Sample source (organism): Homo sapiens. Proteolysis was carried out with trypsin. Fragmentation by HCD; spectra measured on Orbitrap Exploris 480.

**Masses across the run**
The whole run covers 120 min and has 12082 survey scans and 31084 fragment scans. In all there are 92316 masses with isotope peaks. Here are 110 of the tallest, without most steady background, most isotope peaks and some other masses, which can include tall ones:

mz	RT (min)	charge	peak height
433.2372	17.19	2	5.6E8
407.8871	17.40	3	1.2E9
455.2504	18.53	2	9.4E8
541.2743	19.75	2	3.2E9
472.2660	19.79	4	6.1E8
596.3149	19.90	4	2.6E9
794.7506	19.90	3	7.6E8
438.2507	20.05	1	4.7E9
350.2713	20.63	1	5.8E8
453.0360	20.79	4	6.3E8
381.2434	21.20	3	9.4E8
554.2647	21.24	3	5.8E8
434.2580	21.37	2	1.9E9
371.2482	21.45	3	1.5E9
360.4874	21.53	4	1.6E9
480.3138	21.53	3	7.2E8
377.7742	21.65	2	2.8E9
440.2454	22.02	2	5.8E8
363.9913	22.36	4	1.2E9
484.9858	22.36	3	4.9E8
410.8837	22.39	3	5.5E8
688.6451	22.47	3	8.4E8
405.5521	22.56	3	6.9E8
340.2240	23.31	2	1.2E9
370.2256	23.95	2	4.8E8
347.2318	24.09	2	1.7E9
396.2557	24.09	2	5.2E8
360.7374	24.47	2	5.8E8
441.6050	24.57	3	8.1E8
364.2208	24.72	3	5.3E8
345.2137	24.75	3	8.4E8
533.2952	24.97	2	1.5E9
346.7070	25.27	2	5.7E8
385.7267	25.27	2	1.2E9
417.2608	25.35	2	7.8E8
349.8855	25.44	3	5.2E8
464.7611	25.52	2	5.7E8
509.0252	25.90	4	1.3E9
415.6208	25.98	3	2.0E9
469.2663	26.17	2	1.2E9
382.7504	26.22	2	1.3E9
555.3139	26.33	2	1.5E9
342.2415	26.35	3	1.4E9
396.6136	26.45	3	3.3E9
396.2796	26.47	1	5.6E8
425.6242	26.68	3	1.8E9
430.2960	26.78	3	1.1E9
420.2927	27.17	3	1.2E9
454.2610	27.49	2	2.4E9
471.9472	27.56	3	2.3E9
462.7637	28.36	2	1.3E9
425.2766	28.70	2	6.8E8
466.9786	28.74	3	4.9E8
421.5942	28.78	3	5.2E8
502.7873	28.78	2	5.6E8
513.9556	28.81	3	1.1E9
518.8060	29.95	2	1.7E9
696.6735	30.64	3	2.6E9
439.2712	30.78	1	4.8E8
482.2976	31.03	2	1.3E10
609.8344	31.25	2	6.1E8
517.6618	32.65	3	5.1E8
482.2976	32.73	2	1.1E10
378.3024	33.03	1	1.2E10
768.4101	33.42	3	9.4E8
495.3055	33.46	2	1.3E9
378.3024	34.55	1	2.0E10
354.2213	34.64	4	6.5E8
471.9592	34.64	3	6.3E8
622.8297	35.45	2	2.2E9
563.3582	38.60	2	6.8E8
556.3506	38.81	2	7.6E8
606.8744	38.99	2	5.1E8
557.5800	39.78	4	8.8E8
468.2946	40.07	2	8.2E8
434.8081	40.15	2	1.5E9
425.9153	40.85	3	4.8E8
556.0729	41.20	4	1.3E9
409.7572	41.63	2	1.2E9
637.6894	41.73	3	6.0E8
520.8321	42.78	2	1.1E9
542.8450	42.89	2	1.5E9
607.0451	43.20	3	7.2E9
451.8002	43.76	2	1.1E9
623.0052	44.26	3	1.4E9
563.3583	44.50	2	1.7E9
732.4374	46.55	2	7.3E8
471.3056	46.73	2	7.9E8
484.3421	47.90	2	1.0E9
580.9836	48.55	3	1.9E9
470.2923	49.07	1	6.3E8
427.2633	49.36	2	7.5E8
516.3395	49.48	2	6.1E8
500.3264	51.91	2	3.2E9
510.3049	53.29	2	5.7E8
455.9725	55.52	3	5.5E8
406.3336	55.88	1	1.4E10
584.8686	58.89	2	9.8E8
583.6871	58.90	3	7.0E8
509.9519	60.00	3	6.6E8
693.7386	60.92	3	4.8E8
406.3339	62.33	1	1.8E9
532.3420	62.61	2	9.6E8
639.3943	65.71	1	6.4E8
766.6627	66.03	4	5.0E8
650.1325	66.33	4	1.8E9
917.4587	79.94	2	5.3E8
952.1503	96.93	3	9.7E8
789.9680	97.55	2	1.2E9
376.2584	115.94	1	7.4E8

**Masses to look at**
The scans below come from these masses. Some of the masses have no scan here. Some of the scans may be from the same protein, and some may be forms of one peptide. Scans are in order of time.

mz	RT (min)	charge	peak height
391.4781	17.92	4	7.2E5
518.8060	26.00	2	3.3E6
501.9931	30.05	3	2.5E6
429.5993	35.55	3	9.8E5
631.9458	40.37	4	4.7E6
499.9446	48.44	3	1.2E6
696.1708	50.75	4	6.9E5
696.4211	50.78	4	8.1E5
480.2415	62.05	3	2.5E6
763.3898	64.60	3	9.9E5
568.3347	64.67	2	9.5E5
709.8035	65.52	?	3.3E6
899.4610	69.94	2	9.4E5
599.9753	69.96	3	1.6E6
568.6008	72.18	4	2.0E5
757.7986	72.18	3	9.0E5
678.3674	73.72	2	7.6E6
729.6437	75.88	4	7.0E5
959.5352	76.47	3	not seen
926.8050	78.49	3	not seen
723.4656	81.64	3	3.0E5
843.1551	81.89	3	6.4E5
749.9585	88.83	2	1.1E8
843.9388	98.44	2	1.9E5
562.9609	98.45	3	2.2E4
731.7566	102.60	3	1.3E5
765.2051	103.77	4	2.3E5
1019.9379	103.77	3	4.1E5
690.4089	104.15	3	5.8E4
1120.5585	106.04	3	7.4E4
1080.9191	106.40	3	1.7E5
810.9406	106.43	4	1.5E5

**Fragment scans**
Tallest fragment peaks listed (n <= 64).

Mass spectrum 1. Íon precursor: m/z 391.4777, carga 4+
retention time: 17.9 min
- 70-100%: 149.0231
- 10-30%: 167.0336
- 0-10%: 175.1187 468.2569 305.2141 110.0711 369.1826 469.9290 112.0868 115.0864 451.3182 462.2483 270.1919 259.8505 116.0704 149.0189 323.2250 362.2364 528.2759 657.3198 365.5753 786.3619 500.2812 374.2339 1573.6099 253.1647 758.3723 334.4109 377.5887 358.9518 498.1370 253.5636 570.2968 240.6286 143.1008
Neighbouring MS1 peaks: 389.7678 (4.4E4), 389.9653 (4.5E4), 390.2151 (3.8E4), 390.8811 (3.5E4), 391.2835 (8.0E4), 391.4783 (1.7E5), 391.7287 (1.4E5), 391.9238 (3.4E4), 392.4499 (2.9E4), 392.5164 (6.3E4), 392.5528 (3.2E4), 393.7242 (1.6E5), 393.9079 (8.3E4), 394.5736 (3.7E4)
Best match: none found

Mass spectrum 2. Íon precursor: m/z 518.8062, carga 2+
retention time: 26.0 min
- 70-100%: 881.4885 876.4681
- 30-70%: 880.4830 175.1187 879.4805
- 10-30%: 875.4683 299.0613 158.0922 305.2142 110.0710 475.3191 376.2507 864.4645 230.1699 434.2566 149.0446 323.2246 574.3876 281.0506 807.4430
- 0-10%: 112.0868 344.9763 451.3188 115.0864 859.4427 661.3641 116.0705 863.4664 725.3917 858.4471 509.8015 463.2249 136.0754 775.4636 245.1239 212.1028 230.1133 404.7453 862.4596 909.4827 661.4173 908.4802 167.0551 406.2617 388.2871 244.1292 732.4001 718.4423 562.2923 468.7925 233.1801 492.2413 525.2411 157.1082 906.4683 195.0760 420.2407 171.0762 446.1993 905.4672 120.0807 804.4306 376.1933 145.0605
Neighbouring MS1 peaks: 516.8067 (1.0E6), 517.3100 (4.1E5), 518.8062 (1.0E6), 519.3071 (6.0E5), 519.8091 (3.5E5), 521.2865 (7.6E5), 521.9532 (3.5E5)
Best match: [+304.2071]-AVVSGGSR
Confidence: 0.99
Lower-ranked matches: none close
Peak identities: 112.0868: Imm-R-NH3 | 157.1082: y1-H2O+ | 158.0922: y1-NH3+ | 175.1187: y1+ | 244.1292: internal VSG | 245.1239: y2-NH3+ | 305.2142: cleaved tag | 376.1933: y4+ | 376.2507: b1+ | 446.1993: y5-NH3+ | 463.2249: y5+ | 475.3191: b2+ | 509.8015: parent-H2O++ | 562.2923: y6+ | 574.3876: b3+ | 661.3641: y7+ | 661.4173: b4+ | 718.4423: b5+ | 775.4636: b6+

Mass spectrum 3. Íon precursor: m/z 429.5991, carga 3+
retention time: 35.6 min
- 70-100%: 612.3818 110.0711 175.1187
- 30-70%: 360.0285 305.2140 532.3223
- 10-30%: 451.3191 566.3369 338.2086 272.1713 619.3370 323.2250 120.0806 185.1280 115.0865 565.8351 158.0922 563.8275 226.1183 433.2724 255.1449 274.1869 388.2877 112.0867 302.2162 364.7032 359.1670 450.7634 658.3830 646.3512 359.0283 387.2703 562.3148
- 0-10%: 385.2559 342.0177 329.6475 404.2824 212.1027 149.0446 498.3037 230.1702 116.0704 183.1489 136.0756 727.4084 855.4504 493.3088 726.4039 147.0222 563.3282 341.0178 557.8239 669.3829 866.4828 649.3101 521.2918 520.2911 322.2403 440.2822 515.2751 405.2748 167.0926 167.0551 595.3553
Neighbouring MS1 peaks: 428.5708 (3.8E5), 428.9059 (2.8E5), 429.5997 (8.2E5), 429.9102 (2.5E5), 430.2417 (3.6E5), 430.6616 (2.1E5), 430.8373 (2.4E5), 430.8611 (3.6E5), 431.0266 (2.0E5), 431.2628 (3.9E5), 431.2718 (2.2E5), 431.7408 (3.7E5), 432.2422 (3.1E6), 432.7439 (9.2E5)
Best match: [+304.2071]-VRDPQLVR
Confidence: 0.99
Lower-ranked matches: none close
Peak identities: 112.0867: Imm-R-NH3 | 158.0922: y1-NH3+ | 175.1187: y1+ | 274.1869: y2+ | 305.2140: cleaved tag | 338.2086: b3++ | 387.2703: y3+ | 404.2824: b1+ | 450.7634: b5++ | 498.3037: y4-NH3+ | 595.3553: y5-NH3+ | 612.3818: y5+ | 658.3830: b3-NH3+ | 727.4084: y6+ | 866.4828: y7-NH3+

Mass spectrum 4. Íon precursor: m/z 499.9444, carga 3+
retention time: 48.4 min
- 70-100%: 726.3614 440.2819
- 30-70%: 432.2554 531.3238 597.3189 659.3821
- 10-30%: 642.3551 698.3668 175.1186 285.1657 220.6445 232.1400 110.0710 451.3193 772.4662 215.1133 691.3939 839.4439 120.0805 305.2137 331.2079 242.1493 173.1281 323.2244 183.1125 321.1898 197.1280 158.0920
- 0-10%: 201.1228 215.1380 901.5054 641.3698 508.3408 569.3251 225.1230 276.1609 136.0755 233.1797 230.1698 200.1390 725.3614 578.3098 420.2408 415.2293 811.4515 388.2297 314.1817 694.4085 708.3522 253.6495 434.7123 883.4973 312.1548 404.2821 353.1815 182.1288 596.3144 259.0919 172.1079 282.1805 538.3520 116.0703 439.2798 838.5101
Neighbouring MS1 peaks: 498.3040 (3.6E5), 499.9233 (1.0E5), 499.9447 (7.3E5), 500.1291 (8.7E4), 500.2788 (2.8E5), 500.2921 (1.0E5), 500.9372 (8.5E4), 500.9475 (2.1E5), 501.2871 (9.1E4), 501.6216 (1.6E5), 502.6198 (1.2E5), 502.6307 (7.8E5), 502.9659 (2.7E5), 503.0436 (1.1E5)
Best match: [+304.2071]-YEELQVTVGR
Confidence: 0.99
Lower-ranked matches: none close
Peak identities: 136.0755: Imm-Y | 158.0920: y1-NH3+ | 173.1281: internal VT-CO | 175.1186: y1+ | 183.1125: internal VT-H2O | 201.1228: internal VT | 215.1133: y2-NH3+ | 232.1400: y2+ | 242.1493: internal LQ | 259.0919: internal EE | 305.2137: cleaved tag | 314.1817: y3-NH3+ | 321.1898: y6-H2O++ | 331.2079: y3+ | 415.2293: y4-NH3+ | 432.2554: y4+ | 440.2819: a1+ | 531.3238: y5+ | 569.3251: a2+ | 597.3189: b2+ | 641.3698: y6-H2O+ | 642.3551: y6-NH3+ | 659.3821: y6+ | 698.3668: a3+ | 708.3522: b3-H2O+ | 726.3614: b3+ | 772.4662: y7+ | 811.4515: a4+ | 839.4439: b4+ | 883.4973: y8-H2O+ | 901.5054: y8+

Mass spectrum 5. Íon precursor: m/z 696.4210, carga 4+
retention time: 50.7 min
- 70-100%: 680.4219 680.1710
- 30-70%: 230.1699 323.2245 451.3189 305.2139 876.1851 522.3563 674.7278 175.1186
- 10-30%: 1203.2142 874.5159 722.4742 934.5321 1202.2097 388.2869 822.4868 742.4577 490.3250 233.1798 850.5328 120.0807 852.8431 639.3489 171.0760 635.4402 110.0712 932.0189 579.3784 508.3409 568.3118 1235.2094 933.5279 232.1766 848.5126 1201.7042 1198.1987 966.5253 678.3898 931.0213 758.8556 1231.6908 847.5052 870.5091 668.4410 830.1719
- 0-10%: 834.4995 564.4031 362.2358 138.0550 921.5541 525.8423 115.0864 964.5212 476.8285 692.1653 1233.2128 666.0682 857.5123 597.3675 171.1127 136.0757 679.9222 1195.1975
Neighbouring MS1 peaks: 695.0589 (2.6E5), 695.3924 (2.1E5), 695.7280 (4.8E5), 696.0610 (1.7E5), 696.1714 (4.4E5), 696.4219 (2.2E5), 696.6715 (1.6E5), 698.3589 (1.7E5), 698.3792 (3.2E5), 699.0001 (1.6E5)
Best match: [+304.2071]-K[+304.2071]LEAM[+15.9949]TNSK[+304.2071]QSIAK[+304.2071] with an M+1 precursor
Confidence: 0.99
Lower-ranked matches: none close
Peak identities: 305.2139: cleaved tag | 451.3189: y1+ | 490.3250: b3++ | 522.3563: y2+ | 525.8423: b4++ | 635.4402: y3+ | 680.1710: parent-CH4SO++++ | 680.4219: parent-CH4SO++++ iso1 | 722.4742: y4+ | 742.4577: y8++ | 850.5328: y5+

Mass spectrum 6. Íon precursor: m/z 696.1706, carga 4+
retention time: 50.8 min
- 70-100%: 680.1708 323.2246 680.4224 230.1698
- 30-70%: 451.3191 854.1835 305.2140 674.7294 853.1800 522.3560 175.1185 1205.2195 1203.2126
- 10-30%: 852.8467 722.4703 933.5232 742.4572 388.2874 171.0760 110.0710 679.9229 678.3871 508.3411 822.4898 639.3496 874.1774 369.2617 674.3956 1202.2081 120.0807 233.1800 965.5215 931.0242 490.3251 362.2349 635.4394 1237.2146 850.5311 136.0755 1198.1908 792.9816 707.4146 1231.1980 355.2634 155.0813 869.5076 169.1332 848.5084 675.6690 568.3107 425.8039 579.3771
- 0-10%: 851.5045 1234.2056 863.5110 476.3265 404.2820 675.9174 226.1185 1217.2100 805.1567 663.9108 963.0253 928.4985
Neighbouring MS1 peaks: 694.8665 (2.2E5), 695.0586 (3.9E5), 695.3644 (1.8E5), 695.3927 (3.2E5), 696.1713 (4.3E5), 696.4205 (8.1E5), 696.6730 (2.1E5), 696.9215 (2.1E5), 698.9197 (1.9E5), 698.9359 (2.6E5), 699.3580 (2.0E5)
Best match: [+304.2071]-K[+304.2071]LEAM[+15.9949]TNSK[+304.2071]QSIAK[+304.2071]
Confidence: 0.99
Lower-ranked matches: none close
Peak identities: 305.2140: cleaved tag | 369.2617: b1++ | 425.8039: b2++ | 451.3191: y1+ | 490.3251: b3++ | 522.3560: y2+ | 635.4394: y3+ | 680.1708: parent-CH4SO++++ | 680.4224: parent-CH4SO++++ iso1 | 722.4703: y4+ | 742.4572: y8++ | 792.9816: y9++ | 850.5311: y5+

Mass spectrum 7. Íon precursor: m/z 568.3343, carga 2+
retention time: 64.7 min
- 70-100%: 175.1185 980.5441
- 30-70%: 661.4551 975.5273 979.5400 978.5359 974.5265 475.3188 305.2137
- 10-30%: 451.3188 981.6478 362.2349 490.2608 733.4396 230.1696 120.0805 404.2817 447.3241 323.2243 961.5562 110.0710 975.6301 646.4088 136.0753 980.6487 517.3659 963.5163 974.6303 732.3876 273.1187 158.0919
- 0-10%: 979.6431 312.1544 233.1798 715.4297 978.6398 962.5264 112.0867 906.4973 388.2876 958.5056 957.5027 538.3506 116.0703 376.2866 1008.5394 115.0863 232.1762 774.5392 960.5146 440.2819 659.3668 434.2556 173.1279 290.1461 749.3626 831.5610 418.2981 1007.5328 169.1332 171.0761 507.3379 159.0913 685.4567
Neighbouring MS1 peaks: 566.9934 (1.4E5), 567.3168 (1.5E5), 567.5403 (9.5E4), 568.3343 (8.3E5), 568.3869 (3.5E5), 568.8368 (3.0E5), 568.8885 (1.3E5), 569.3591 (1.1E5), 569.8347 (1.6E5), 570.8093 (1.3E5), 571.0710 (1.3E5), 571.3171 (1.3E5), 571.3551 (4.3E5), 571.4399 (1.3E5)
Best match: [+304.2071]-VLESLDR
Confidence: 0.99
Lower-ranked matches: none close
Peak identities: 112.0867: Imm-R-NH3 | 158.0919: y1-NH3+ | 175.1185: y1+ | 273.1187: y2-NH3+ | 290.1461: y2+ | 305.2137: cleaved tag | 376.2866: a1+ | 404.2817: b1+ | 490.2608: y4+ | 517.3659: b2+ | 646.4088: b3+ | 715.4297: b4-H2O+ | 732.3876: y6+ | 733.4396: b4+ | 961.5562: b6+

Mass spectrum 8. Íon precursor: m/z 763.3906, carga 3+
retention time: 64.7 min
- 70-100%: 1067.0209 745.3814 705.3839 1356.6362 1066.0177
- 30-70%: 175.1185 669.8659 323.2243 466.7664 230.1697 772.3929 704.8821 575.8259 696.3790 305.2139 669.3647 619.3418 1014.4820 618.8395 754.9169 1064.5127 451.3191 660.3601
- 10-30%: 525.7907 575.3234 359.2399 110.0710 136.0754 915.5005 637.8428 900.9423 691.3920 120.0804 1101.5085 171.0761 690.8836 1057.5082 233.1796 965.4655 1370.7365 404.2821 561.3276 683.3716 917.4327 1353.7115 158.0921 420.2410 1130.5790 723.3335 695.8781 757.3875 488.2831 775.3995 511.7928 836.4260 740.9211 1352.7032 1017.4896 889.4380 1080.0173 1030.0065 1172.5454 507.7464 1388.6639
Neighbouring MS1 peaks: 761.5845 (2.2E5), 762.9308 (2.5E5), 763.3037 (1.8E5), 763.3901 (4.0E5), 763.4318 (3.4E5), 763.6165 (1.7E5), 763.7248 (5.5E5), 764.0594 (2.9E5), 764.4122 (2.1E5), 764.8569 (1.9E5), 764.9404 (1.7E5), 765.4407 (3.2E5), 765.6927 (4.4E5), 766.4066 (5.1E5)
Best match: [+304.2071]-GWLRDPSASPGDAGEQ[+0.9840]AIR
Confidence: 0.99
Lower-ranked matches: none close
Peak identities: 158.0921: y1-NH3+ | 175.1185: y1+ | 305.2139: cleaved tag | 359.2399: y3+ | 466.7664: b5++ | 488.2831: y4+ | 507.7464: y10++ | 637.8428: b9++ | 745.3814: y7+ | 757.3875: parent-H2O+++ | 772.3929: b12++ | 836.4260: b14++ | 900.9423: b15++ | 915.5005: b5-NH3+ | 917.4327: y9+ | 965.4655: b16++ | 1014.4820: y10+ | 1101.5085: y11+ | 1172.5454: y12+ | 1353.7115: b10-H2O+ | 1356.6362: y14+

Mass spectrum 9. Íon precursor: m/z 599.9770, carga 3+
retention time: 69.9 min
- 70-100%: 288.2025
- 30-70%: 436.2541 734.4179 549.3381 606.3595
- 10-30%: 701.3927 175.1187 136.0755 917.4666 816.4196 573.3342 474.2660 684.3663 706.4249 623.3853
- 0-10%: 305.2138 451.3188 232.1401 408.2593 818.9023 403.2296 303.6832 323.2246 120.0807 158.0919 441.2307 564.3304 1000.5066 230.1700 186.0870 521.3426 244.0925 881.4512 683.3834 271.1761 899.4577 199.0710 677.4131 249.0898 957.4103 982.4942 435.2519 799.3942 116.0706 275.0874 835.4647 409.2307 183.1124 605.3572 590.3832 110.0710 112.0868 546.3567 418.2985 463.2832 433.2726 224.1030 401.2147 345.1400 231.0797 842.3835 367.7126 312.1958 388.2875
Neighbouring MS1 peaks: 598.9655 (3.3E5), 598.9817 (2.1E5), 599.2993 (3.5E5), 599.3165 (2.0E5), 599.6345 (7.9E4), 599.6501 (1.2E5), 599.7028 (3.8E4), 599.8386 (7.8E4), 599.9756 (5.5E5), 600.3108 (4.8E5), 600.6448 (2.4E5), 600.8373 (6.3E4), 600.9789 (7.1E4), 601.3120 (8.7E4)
Best match: [+304.2071]-MLGQM[+15.9949]TDQVADLR
Confidence: 0.99
Lower-ranked matches: none close
Peak identities: 112.0868: Imm-R-NH3 | 158.0919: y1-NH3+ | 175.1187: y1+ | 186.0870: internal GQ | 231.0797: internal M[+15.9949]T-H2O | 244.0925: internal DQ | 249.0898: internal M[+15.9949]T | 271.1761: y2-NH3+ | 288.2025: y2+ | 305.2138: cleaved tag | 345.1400: internal TDQ | 403.2296: y3+ | 408.2593: a1+ | 436.2541: b1+ | 474.2660: y4+ | 521.3426: a2+ | 549.3381: b2+ | 573.3342: y5+ | 606.3595: b3+ | 683.3834: y6-H2O+ | 684.3663: y6-NH3+ | 701.3927: y6+ | 706.4249: a4+ | 734.4179: b4+ | 799.3942: y7-NH3+ | 816.4196: y7+ | 881.4512: b5+ | 899.4577: y8-H2O+ | 917.4666: y8+ | 982.4942: b6+ | 1000.5066: y9-CH4SO+

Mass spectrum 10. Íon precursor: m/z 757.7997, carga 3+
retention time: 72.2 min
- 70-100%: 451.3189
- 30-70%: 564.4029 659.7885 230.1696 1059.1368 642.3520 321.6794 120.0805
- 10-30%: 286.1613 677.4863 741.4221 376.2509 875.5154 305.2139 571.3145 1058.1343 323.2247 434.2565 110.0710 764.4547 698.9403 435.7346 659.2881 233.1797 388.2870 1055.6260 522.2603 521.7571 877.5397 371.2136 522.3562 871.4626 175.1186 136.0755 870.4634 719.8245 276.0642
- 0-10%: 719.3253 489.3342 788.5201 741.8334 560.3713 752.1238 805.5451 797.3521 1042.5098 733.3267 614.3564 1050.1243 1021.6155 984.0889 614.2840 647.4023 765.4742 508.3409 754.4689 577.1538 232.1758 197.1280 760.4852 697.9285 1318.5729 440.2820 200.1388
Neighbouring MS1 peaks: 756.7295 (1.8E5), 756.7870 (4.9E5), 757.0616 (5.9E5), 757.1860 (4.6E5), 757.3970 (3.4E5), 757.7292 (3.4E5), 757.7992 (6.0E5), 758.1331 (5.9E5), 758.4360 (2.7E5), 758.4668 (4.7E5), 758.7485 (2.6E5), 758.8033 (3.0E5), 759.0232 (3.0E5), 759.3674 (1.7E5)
Best match: [+304.2071]-ALASIDSK[+304.2071]LNQAK[+304.2071]
Confidence: 0.99
Lower-ranked matches: none close
Peak identities: 305.2139: cleaved tag | 376.2509: b1+ | 451.3189: y1+ | 489.3342: b2+ | 522.3562: y2+ | 560.3713: b3+ | 647.4023: b4+ | 697.9285: b8++ | 698.9403: y7++ | 752.1238: parent-NH3+++ | 754.4689: b9++ | 760.4852: b5+ | 764.4547: y4+ | 875.5154: b6+ | 877.5397: y5+

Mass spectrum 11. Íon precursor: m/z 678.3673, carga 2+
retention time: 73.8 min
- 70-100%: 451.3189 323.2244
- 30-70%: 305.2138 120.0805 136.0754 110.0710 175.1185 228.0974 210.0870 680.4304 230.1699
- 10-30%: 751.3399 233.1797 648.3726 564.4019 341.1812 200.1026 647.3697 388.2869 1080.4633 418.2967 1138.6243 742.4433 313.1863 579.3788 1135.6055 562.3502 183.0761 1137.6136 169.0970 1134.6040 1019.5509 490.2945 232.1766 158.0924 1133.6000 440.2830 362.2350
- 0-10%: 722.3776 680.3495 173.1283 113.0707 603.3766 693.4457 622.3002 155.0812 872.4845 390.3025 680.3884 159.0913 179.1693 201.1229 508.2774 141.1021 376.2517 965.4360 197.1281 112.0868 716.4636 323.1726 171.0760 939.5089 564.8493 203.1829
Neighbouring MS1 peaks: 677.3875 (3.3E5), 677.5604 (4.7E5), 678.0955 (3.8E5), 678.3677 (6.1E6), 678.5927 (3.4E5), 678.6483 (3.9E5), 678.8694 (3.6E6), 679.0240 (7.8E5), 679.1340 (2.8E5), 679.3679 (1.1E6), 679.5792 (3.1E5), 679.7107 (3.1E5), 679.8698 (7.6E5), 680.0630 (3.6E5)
Best match: no confident match

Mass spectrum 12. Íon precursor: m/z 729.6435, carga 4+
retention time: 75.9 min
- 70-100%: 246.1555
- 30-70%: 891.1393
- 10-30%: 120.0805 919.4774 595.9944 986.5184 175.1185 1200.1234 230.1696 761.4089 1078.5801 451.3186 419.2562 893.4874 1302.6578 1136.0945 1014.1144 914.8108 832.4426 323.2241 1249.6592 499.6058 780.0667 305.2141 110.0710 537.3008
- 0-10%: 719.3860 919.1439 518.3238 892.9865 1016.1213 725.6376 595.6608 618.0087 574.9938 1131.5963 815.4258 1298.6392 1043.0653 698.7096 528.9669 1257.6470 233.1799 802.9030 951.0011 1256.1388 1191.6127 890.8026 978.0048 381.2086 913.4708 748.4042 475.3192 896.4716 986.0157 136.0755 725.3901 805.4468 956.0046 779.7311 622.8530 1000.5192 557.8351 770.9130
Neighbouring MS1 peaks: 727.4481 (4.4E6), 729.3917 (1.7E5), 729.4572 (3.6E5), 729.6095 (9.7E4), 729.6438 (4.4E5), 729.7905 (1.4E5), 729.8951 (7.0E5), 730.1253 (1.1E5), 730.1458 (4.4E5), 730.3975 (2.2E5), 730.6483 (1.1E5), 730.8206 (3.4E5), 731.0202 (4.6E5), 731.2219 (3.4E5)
Best match: [+304.2071]-NVQDAIADAEQRGEHALK[+304.2071]DAR
Confidence: 0.99
Lower-ranked matches: none close
Peak identities: 110.0710: Imm-H | 175.1185: y1+ | 246.1555: y2+ | 305.2141: cleaved tag | 419.2562: b1+ | 518.3238: b2+ | 528.9669: y11+++ | 557.8351: y7++ | 595.6608: y13+++ | 725.3901: parent-NH3++++ | 725.6376: parent-NH3++++ iso1 | 761.4089: b4+ | 815.4258: b5-NH3+ | 832.4426: b5+ | 890.8026: b19+++ | 892.9865: y13++ | 893.4874: y13++ iso1 | 986.0157: y15++ | 1131.5963: b8+

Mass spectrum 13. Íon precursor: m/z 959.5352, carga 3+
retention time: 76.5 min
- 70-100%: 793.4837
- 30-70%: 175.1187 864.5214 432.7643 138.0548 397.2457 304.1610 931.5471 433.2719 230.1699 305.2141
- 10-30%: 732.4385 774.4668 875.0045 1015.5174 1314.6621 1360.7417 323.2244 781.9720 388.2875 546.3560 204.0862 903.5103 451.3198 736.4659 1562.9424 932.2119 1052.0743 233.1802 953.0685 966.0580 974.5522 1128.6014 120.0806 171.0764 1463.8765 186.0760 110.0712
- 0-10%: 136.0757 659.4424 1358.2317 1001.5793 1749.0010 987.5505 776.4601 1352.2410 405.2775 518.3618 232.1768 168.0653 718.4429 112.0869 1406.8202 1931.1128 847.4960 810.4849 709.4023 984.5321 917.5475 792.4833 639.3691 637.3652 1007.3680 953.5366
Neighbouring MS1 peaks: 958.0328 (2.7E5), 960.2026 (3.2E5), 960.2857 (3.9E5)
Best match: [+304.2071]-QILDEAGK[+304.2071]VGELC[+47.9847]AGK[+304.2071]ER
Confidence: 0.90
Lower-ranked matches: none close
Peak identities: 112.0869: Imm-R-NH3 | 175.1187: y1+ | 304.1610: y2+ | 305.2141: cleaved tag | 397.2457: y4++ | 405.2775: a1+ | 432.7643: y5++ | 433.2719: b1+ | 518.3618: a2+ | 546.3560: b2+ | 659.4424: b3+ | 718.4429: internal K[+304.2071]VGE | 732.4385: b8++ | 736.4659: y3+ | 774.4668: b4+ | 776.4601: y4-NH3+ | 781.9720: b9++ | 793.4837: y4+ | 810.4849: b10++ | 847.4960: y5-NH3+ | 864.5214: y5+ | 875.0045: b11++ | 903.5103: b5+ | 931.5471: b12++ | 953.5366: parent-H2O+++ | 974.5522: b6+ | 987.5505: y13++ | 1015.5174: y6+ | 1052.0743: y14++ | 1128.6014: y7+ | 1314.6621: y9+ | 1463.8765: b8+ | 1562.9424: b9+ | 1749.0010: b11+

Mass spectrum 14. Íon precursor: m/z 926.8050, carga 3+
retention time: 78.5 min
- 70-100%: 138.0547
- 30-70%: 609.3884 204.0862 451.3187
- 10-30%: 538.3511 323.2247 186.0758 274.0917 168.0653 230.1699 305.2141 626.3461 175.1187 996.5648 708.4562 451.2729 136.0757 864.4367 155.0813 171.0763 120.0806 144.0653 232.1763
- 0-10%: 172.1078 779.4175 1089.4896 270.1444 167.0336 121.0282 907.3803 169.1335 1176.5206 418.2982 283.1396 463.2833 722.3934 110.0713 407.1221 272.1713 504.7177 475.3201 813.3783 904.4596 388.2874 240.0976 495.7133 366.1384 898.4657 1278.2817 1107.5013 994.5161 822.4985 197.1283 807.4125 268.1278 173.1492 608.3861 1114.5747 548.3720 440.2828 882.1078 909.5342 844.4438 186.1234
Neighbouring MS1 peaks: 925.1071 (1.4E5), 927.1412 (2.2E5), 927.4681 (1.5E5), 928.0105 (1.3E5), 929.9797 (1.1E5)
Best match: M[+15.9949]SGDLSSNVTVSVTSSTISSNVASK[+304.2071]
Confidence: 0.90
Lower-ranked matches: none close
Peak identities: 171.0763: b2-CH4SO+ | 305.2141: cleaved tag | 407.1221: b4+ | 451.3187: y1+ | 538.3511: y2+ | 609.3884: y3+ | 708.4562: y4+ | 822.4985: y5+ | 907.3803: b9+ | 909.5342: y6+ | 996.5648: y7+ | 1089.4896: b11-H2O+ | 1107.5013: b11+ | 1176.5206: b12-H2O+

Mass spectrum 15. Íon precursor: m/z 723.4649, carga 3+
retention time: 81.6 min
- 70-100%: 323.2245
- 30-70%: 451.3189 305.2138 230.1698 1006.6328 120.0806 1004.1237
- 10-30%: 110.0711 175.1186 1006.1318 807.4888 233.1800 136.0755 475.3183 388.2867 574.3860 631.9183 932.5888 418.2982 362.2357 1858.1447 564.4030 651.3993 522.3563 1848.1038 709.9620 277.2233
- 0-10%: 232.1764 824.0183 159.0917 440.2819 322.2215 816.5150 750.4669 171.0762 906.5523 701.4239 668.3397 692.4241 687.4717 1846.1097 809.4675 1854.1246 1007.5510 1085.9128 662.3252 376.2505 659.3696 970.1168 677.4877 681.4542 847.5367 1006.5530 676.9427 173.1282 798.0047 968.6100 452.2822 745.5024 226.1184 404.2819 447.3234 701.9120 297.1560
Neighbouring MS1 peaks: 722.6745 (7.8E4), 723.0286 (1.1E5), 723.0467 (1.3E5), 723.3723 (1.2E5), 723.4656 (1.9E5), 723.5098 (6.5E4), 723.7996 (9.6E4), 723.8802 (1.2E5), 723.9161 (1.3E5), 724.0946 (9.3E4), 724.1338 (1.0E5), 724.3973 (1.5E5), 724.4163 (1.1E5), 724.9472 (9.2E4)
Best match: [+304.2071]-GIVLE[+14.0157]K[+304.2071]VGVEAK[+304.2071]
Confidence: 0.90
Lower-ranked matches: none close
Peak identities: 305.2138: cleaved tag | 362.2357: b1+ | 447.3234: a2+ | 451.3189: y1+ | 475.3183: b2+ | 522.3563: y2+ | 574.3860: b3+ | 631.9183: b6++ | 651.3993: y3+ | 681.4542: b7++ | 687.4717: b4+ | 709.9620: b8++ | 750.4669: y4+ | 798.0047: y9++ | 807.4888: y5+ | 824.0183: b10++ | 847.5367: y10++ | 906.5523: y6+

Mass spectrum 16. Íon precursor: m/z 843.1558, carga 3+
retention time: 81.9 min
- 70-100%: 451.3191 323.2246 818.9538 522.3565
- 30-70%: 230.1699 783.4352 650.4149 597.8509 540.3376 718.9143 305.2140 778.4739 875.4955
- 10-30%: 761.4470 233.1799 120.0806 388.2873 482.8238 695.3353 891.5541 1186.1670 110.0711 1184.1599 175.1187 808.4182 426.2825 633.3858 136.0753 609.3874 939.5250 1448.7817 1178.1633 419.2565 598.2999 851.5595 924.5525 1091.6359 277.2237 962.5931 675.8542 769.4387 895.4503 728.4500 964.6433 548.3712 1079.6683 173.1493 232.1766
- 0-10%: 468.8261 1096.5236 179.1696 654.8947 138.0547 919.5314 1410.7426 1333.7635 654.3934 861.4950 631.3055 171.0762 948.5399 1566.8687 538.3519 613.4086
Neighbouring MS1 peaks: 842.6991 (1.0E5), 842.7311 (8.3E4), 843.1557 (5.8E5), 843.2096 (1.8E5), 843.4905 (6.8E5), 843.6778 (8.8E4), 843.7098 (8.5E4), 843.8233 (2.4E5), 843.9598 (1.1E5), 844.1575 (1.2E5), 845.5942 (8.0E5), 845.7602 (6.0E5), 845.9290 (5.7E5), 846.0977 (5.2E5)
Best match: [+304.2071]-NK[+304.2071]LN[+0.9840]DLEEALQQAK[+304.2071]
Confidence: 0.99
Lower-ranked matches: none close
Peak identities: 305.2140: cleaved tag | 419.2565: b1+ | 426.2825: b2++ | 451.3191: y1+ | 482.8238: b3++ | 522.3565: y2+ | 540.3376: b4++ | 597.8509: b5++ | 633.3858: y3-NH3+ | 650.4149: y3+ | 654.3934: b6++ | 654.8947: b6++ iso1 | 718.9143: b7++ | 761.4470: y4-NH3+ | 778.4739: y4+ | 783.4352: b8++ | 818.9538: b9++ | 851.5595: b2+ | 875.4955: b10++ | 891.5541: y5+ | 939.5250: b11++ | 962.5931: y6+ | 964.6433: b3+ | 1079.6683: b4+ | 1091.6359: y7+ | 1333.7635: y9+ | 1448.7817: y10+

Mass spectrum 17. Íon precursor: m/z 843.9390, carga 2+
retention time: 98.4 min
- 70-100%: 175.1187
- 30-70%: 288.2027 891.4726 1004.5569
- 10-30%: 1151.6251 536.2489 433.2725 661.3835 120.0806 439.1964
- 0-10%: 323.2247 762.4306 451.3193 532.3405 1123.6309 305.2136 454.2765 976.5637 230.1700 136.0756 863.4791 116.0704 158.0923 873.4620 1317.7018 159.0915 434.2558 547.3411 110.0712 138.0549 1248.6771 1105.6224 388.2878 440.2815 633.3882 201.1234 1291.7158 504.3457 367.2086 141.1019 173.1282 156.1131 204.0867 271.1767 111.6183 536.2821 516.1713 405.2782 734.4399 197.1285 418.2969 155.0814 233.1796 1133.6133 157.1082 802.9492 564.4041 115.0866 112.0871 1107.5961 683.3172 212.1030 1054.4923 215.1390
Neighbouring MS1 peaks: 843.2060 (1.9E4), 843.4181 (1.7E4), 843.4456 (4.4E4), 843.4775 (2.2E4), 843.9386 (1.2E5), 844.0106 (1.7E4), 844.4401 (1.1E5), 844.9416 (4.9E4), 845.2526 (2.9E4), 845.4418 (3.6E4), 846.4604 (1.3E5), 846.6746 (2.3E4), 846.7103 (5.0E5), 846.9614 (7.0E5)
Best match: [+304.2071]-QVETELFPC[+47.9847]LR
Confidence: 0.90
Lower-ranked matches: none close
Peak identities: 112.0871: Imm-R-NH3 | 120.0806: Imm-F | 157.1082: y1-H2O+ | 158.0923: y1-NH3+ | 175.1187: y1+ | 271.1767: y2-NH3+ | 288.2027: y2+ | 305.2136: cleaved tag | 405.2782: a1+ | 433.2725: b1+ | 439.1964: y3+ | 504.3457: a2+ | 532.3405: b2+ | 536.2489: y4+ | 633.3882: a3+ | 661.3835: b3+ | 683.3172: y5+ | 734.4399: a4+ | 762.4306: b4+ | 863.4791: a5+ | 873.4620: b5-H2O+ | 891.4726: b5+ | 976.5637: a6+ | 1004.5569: b6+ | 1123.6309: a7+ | 1133.6133: b7-H2O+ | 1151.6251: b7+ | 1248.6771: b8+

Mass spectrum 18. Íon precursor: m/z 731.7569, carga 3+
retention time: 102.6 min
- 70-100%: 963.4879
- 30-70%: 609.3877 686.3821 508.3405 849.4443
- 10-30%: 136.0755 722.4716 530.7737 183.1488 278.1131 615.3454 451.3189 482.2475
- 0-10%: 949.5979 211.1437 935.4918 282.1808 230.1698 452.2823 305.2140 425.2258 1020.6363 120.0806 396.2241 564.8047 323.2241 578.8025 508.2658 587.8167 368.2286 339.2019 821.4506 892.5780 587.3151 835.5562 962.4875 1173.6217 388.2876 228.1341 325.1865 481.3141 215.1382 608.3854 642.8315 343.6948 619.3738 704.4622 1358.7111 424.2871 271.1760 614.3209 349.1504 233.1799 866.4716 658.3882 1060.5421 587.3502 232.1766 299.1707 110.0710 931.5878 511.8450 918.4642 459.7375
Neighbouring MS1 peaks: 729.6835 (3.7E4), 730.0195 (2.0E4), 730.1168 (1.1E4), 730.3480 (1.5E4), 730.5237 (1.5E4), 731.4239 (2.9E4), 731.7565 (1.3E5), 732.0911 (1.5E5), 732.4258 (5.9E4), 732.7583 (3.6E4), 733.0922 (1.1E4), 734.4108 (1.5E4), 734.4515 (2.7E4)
Best match: [+304.2071]-FYAYNPLAGGLLTGK[+304.2071]
Confidence: 0.99
Lower-ranked matches: none close
Peak identities: 120.0806: Imm-F | 136.0755: Imm-Y | 183.1488: internal PL-CO | 211.1437: internal PL | 215.1382: internal LT | 228.1341: internal GGL | 278.1131: internal YN | 282.1808: internal PLA | 299.1707: internal LAGG | 305.2140: cleaved tag | 325.1865: internal NPL | 339.2019: internal PLAG | 349.1504: internal AYN | 396.2241: internal NPLA | 424.2871: a1+ | 451.3189: y1+ | 452.2823: b1+ | 508.3405: y2+ | 587.3502: a2+ | 609.3877: y3+ | 615.3454: b2+ | 658.3882: a3+ | 686.3821: b3+ | 704.4622: y4-H2O+ | 722.4716: y4+ | 821.4506: a4+ | 835.5562: y5+ | 849.4443: b4+ | 892.5780: y6+ | 931.5878: y7-H2O+ | 935.4918: a5+ | 949.5979: y7+ | 963.4879: b5+ | 1020.6363: y8+ | 1060.5421: b6+ | 1173.6217: b7+ | 1358.7111: b10+

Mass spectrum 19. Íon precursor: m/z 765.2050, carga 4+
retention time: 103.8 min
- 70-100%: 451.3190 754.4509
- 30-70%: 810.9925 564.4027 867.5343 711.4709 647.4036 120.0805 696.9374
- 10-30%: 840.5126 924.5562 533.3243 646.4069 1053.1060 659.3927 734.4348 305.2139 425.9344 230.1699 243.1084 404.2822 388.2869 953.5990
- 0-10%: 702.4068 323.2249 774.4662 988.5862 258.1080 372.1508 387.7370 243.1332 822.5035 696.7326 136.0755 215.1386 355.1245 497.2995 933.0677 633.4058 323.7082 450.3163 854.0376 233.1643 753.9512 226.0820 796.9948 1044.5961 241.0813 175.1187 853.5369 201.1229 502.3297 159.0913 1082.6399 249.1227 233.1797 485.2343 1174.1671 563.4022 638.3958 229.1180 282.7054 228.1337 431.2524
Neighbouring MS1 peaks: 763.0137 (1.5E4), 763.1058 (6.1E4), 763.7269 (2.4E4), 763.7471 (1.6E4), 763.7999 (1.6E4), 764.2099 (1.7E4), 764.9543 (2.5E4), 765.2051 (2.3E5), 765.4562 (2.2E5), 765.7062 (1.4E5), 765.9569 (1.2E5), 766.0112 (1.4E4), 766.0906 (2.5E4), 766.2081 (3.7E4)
Best match: [+304.2071]-VELQSK[+304.2071]VDLLNQEIEFLK[+304.2071]
Confidence: 0.99
Lower-ranked matches: none close
Peak identities: 120.0805: Imm-F | 201.1229: internal DL-CO | 215.1386: internal EL-CO | 228.1337: internal LN | 229.1180: internal DL | 243.1084: internal NQ | 243.1332: internal EL | 258.1080: internal QE | 282.7054: y2++ | 305.2139: cleaved tag | 372.1508: internal NQE | 404.2822: b1+ | 451.3190: y1+ | 485.2343: internal LNQE | 533.3243: b2+ | 564.4027: y2+ | 638.3958: b6-H2O++ | 646.4069: b3+ | 647.4036: b6++ | 696.9374: b7++ | 711.4709: y3+ | 734.4348: internal SK[+304.2071]VD | 754.4509: b8++ | 774.4662: b4+ | 810.9925: b9++ | 822.5035: y4-H2O+ | 840.5126: y4+ | 867.5343: b10++ | 924.5562: b11++ | 953.5990: y5+ | 988.5862: b12++ | 1044.5961: b13-NH3++ | 1053.1060: b13++ | 1082.6399: y6+ | 1174.1671: b15++

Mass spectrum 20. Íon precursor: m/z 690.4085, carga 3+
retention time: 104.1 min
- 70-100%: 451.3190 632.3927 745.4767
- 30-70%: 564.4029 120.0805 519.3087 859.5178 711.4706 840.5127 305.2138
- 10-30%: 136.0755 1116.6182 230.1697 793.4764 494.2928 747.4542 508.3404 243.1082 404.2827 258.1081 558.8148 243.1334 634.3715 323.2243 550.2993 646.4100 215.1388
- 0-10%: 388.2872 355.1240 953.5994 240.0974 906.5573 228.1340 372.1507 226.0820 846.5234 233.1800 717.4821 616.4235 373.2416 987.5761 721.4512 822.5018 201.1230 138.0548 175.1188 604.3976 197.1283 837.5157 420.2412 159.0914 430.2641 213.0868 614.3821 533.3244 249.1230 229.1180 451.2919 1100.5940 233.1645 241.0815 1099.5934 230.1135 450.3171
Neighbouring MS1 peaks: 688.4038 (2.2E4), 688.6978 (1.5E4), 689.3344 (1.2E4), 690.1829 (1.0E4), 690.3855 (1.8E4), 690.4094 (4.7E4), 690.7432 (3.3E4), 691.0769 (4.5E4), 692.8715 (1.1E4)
Relative to scan 19, this peptide measures about 988.59 Da lighter. The peaks in common include that scan's b1+, y1+, y2+, y3+, y4+ and y5+.
Best match: [+304.2071]-VDLLNQEIEFLK[+304.2071]
Confidence: 0.99
Lower-ranked matches: none close
Peak identities: 120.0805: Imm-F | 201.1230: internal DL-CO | 215.1388: internal EI-CO | 228.1340: internal LN | 229.1180: internal DL | 230.1135: internal QE-CO | 240.0974: internal QE-H2O | 243.1082: internal NQ | 243.1334: internal EI | 258.1081: internal QE | 305.2138: cleaved tag | 372.1507: internal NQE | 404.2827: b1+ | 451.3190: y1+ | 519.3087: b2+ | 564.4029: y2+ | 604.3976: a3+ | 614.3821: b3-H2O+ | 632.3927: b3+ | 711.4706: y3+ | 717.4821: a4+ | 745.4767: b4+ | 822.5018: y4-H2O+ | 840.5127: y4+ | 859.5178: b5+ | 953.5994: y5+ | 987.5761: b6+ | 1099.5934: b7-NH3+ | 1100.5940: b7-NH3+ iso1 | 1116.6182: b7+

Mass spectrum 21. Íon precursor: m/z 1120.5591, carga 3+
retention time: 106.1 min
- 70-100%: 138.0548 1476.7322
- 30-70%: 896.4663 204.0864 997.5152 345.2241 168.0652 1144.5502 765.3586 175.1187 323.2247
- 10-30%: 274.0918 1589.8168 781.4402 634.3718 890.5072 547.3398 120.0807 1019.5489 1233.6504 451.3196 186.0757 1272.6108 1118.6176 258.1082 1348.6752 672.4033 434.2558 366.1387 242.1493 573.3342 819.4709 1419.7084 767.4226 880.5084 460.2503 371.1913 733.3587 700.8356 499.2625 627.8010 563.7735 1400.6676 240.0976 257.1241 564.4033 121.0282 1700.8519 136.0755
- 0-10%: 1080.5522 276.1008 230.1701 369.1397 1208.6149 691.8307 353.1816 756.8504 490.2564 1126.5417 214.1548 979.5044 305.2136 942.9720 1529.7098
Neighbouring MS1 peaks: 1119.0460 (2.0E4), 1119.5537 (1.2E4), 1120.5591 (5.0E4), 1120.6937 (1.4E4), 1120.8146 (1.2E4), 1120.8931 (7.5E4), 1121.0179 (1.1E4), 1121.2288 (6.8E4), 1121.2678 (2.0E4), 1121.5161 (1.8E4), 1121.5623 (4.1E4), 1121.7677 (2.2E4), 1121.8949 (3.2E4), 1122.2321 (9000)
Best match: [+304.2071]-EISFDTM[+15.9949]QQELQIGADDVEAFVIDAVR
Confidence: 0.99
Lower-ranked matches: none close
Peak identities: 120.0807: Imm-F | 175.1187: y1+ | 214.1548: internal LQ-CO | 240.0976: internal QE-H2O | 242.1493: internal LQ | 257.1241: internal QQ | 258.1082: internal QE | 276.1008: internal M[+15.9949]Q | 305.2136: cleaved tag | 345.2241: y3+ | 353.1816: internal QEL-H2O | 371.1913: internal QEL | 434.2558: b1+ | 460.2503: y4+ | 547.3398: b2+ | 573.3342: y5+ | 634.3718: b3+ | 672.4033: y6+ | 781.4402: b4+ | 819.4709: y7+ | 890.5072: y8+ | 896.4663: b5+ | 979.5044: b6-H2O+ | 997.5152: b6+ | 1019.5489: y9+ | 1080.5522: b7-CH4SO+ | 1118.6176: y10+ | 1126.5417: b7-H2O+ | 1144.5502: b7+ | 1208.6149: b8-CH4SO+ | 1233.6504: y11+ | 1272.6108: b8+ | 1348.6752: y12+ | 1400.6676: b9+ | 1419.7084: y13+ | 1476.7322: y14+ | 1529.7098: b10+ | 1589.8168: y15+ | 1700.8519: y16-NH3+

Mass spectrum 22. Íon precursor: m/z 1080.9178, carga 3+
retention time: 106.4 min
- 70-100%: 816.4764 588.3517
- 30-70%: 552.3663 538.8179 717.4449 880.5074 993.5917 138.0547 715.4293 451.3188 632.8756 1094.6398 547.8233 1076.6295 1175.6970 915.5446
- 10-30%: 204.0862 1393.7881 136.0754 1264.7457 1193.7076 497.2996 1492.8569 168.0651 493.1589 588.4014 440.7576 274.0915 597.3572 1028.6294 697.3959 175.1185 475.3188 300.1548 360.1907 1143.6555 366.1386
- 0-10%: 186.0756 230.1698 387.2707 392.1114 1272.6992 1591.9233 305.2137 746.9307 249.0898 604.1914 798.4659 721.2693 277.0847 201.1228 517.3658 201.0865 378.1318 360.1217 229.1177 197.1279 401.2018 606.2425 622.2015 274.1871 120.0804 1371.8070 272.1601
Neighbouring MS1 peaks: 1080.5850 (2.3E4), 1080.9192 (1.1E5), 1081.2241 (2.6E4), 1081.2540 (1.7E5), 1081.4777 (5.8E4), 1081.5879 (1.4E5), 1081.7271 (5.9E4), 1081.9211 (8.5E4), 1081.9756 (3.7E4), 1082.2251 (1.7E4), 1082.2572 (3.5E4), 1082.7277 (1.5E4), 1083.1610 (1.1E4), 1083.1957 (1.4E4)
Best match: [+304.2071]-GILEYLTVAEVVETM[+15.9949]EDLVTYTK[+304.2071]
Confidence: 0.99
Lower-ranked matches: none close
Peak identities: 136.0754: Imm-Y | 201.0865: internal AE | 201.1228: internal TV | 229.1177: internal EV | 249.0898: internal TM[+15.9949] | 272.1601: internal TVA | 277.0847: internal M[+15.9949]E | 300.1548: internal VAE | 305.2137: cleaved tag | 360.1217: internal ETM[+15.9949]-H2O | 378.1318: internal ETM[+15.9949] | 392.1114: internal M[+15.9949]ED | 401.2018: internal TVAE | 451.3188: y1+ | 475.3188: b2+ | 493.1589: internal TM[+15.9949]ED | 552.3663: y2+ | 588.4014: b3+ | 715.4293: y3+ | 717.4449: b4+ | 798.4659: y4-H2O+ | 816.4764: y4+ | 880.5074: b5+ | 915.5446: y5+ | 993.5917: b6+ | 1028.6294: y6+ | 1076.6295: b7-H2O+ | 1094.6398: b7+ | 1143.6555: y7+ | 1175.6970: b8-H2O+ | 1193.7076: b8+ | 1264.7457: b9+ | 1272.6992: y8+ | 1393.7881: b10+ | 1492.8569: b11+ | 1591.9233: b12+

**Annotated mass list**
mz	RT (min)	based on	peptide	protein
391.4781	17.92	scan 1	unassigned	-
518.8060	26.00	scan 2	[+304.2071]-AVVSGGSR	KRT2 (or a close relative), a contaminant
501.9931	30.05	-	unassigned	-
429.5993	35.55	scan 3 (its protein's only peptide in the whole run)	[+304.2071]-VRDPQLVR	RASGRP2 (rests on one peptide)
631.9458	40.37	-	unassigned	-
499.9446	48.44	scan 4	[+304.2071]-YEELQVTVGR	KRT2 (or a close relative), a contaminant
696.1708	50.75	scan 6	[+304.2071]-K[+304.2071]LEAM[+15.9949]TNSK[+304.2071]QSIAK[+304.2071]	VCL
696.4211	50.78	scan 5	[+304.2071]-K[+304.2071]LEAM[+15.9949]TNSK[+304.2071]QSIAK[+304.2071] with an M+1 precursor	VCL
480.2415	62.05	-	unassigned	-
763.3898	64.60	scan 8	[+304.2071]-GWLRDPSASPGDAGEQ[+0.9840]AIR	VCL
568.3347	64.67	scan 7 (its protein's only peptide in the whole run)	[+304.2071]-VLESLDR	BRI3BP (rests on one peptide)
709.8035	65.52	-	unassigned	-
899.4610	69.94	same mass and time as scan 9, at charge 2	[+304.2071]-MLGQM[+15.9949]TDQVADLR	VCL
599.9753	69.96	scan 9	[+304.2071]-MLGQM[+15.9949]TDQVADLR	VCL
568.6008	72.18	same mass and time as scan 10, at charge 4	[+304.2071]-ALASIDSK[+304.2071]LNQAK[+304.2071]	VCL
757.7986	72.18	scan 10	[+304.2071]-ALASIDSK[+304.2071]LNQAK[+304.2071]	VCL
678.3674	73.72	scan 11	unassigned	-
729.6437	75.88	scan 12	[+304.2071]-NVQDAIADAEQRGEHALK[+304.2071]DAR	KRT2 (or a close relative), a contaminant
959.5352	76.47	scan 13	[+304.2071]-QILDEAGK[+304.2071]VGELC[+47.9847]AGK[+304.2071]ER	VCL
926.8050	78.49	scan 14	M[+15.9949]SGDLSSNVTVSVTSSTISSNVASK[+304.2071]	KRT2 (or a close relative), a contaminant
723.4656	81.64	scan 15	[+304.2071]-GIVLE[+14.0157]K[+304.2071]VGVEAK[+304.2071]	RPS23
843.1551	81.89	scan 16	[+304.2071]-NK[+304.2071]LN[+0.9840]DLEEALQQAK[+304.2071]	KRT2 (or a close relative), a contaminant
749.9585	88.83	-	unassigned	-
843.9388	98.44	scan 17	[+304.2071]-QVETELFPC[+47.9847]LR	AKR7A2 (or a close relative)
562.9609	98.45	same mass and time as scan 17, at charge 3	[+304.2071]-QVETELFPC[+47.9847]LR	AKR7A2 (or a close relative)
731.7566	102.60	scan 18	[+304.2071]-FYAYNPLAGGLLTGK[+304.2071]	AKR7A2 (or a close relative)
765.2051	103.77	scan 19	[+304.2071]-VELQSK[+304.2071]VDLLNQEIEFLK[+304.2071]	KRT2 (or a close relative), a contaminant
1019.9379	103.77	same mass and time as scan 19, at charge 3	[+304.2071]-VELQSK[+304.2071]VDLLNQEIEFLK[+304.2071]	KRT2 (or a close relative), a contaminant
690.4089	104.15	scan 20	[+304.2071]-VDLLNQEIEFLK[+304.2071]	KRT2 (or a close relative), a contaminant
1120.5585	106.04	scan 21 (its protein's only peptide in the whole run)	[+304.2071]-EISFDTM[+15.9949]QQELQIGADDVEAFVIDAVR	EIF3M (rests on one peptide)
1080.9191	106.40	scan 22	[+304.2071]-GILEYLTVAEVVETM[+15.9949]EDLVTYTK[+304.2071]	VCL
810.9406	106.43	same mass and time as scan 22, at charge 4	[+304.2071]-GILEYLTVAEVVETM[+15.9949]EDLVTYTK[+304.2071]	VCL

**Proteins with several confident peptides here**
- Scans 2, 4, 12, 14, 16, 19 and 20: 7 peptides of Keratin, type II cytoskeletal 2 epidermal (KRT2, P35908), a common contaminant. These scans cover residues 27-34, 297-314, 375-384, 419-453 and 491-515 of its 639 residues.
- Scans 5, 6, 8, 9, 10, 13 and 22: 6 peptides of Vinculin (VCL, P18206). These scans cover residues 140-162, 269-318, 327-339 and 373-386 of its 1134 residues.
- Scans 17 and 18: 2 peptides of Aflatoxin B1 aldehyde reductase member 2 (AKR7A2, O43488). These scans cover residues 206-216 and 222-236 of its 359 residues. Each could also come from a close relative.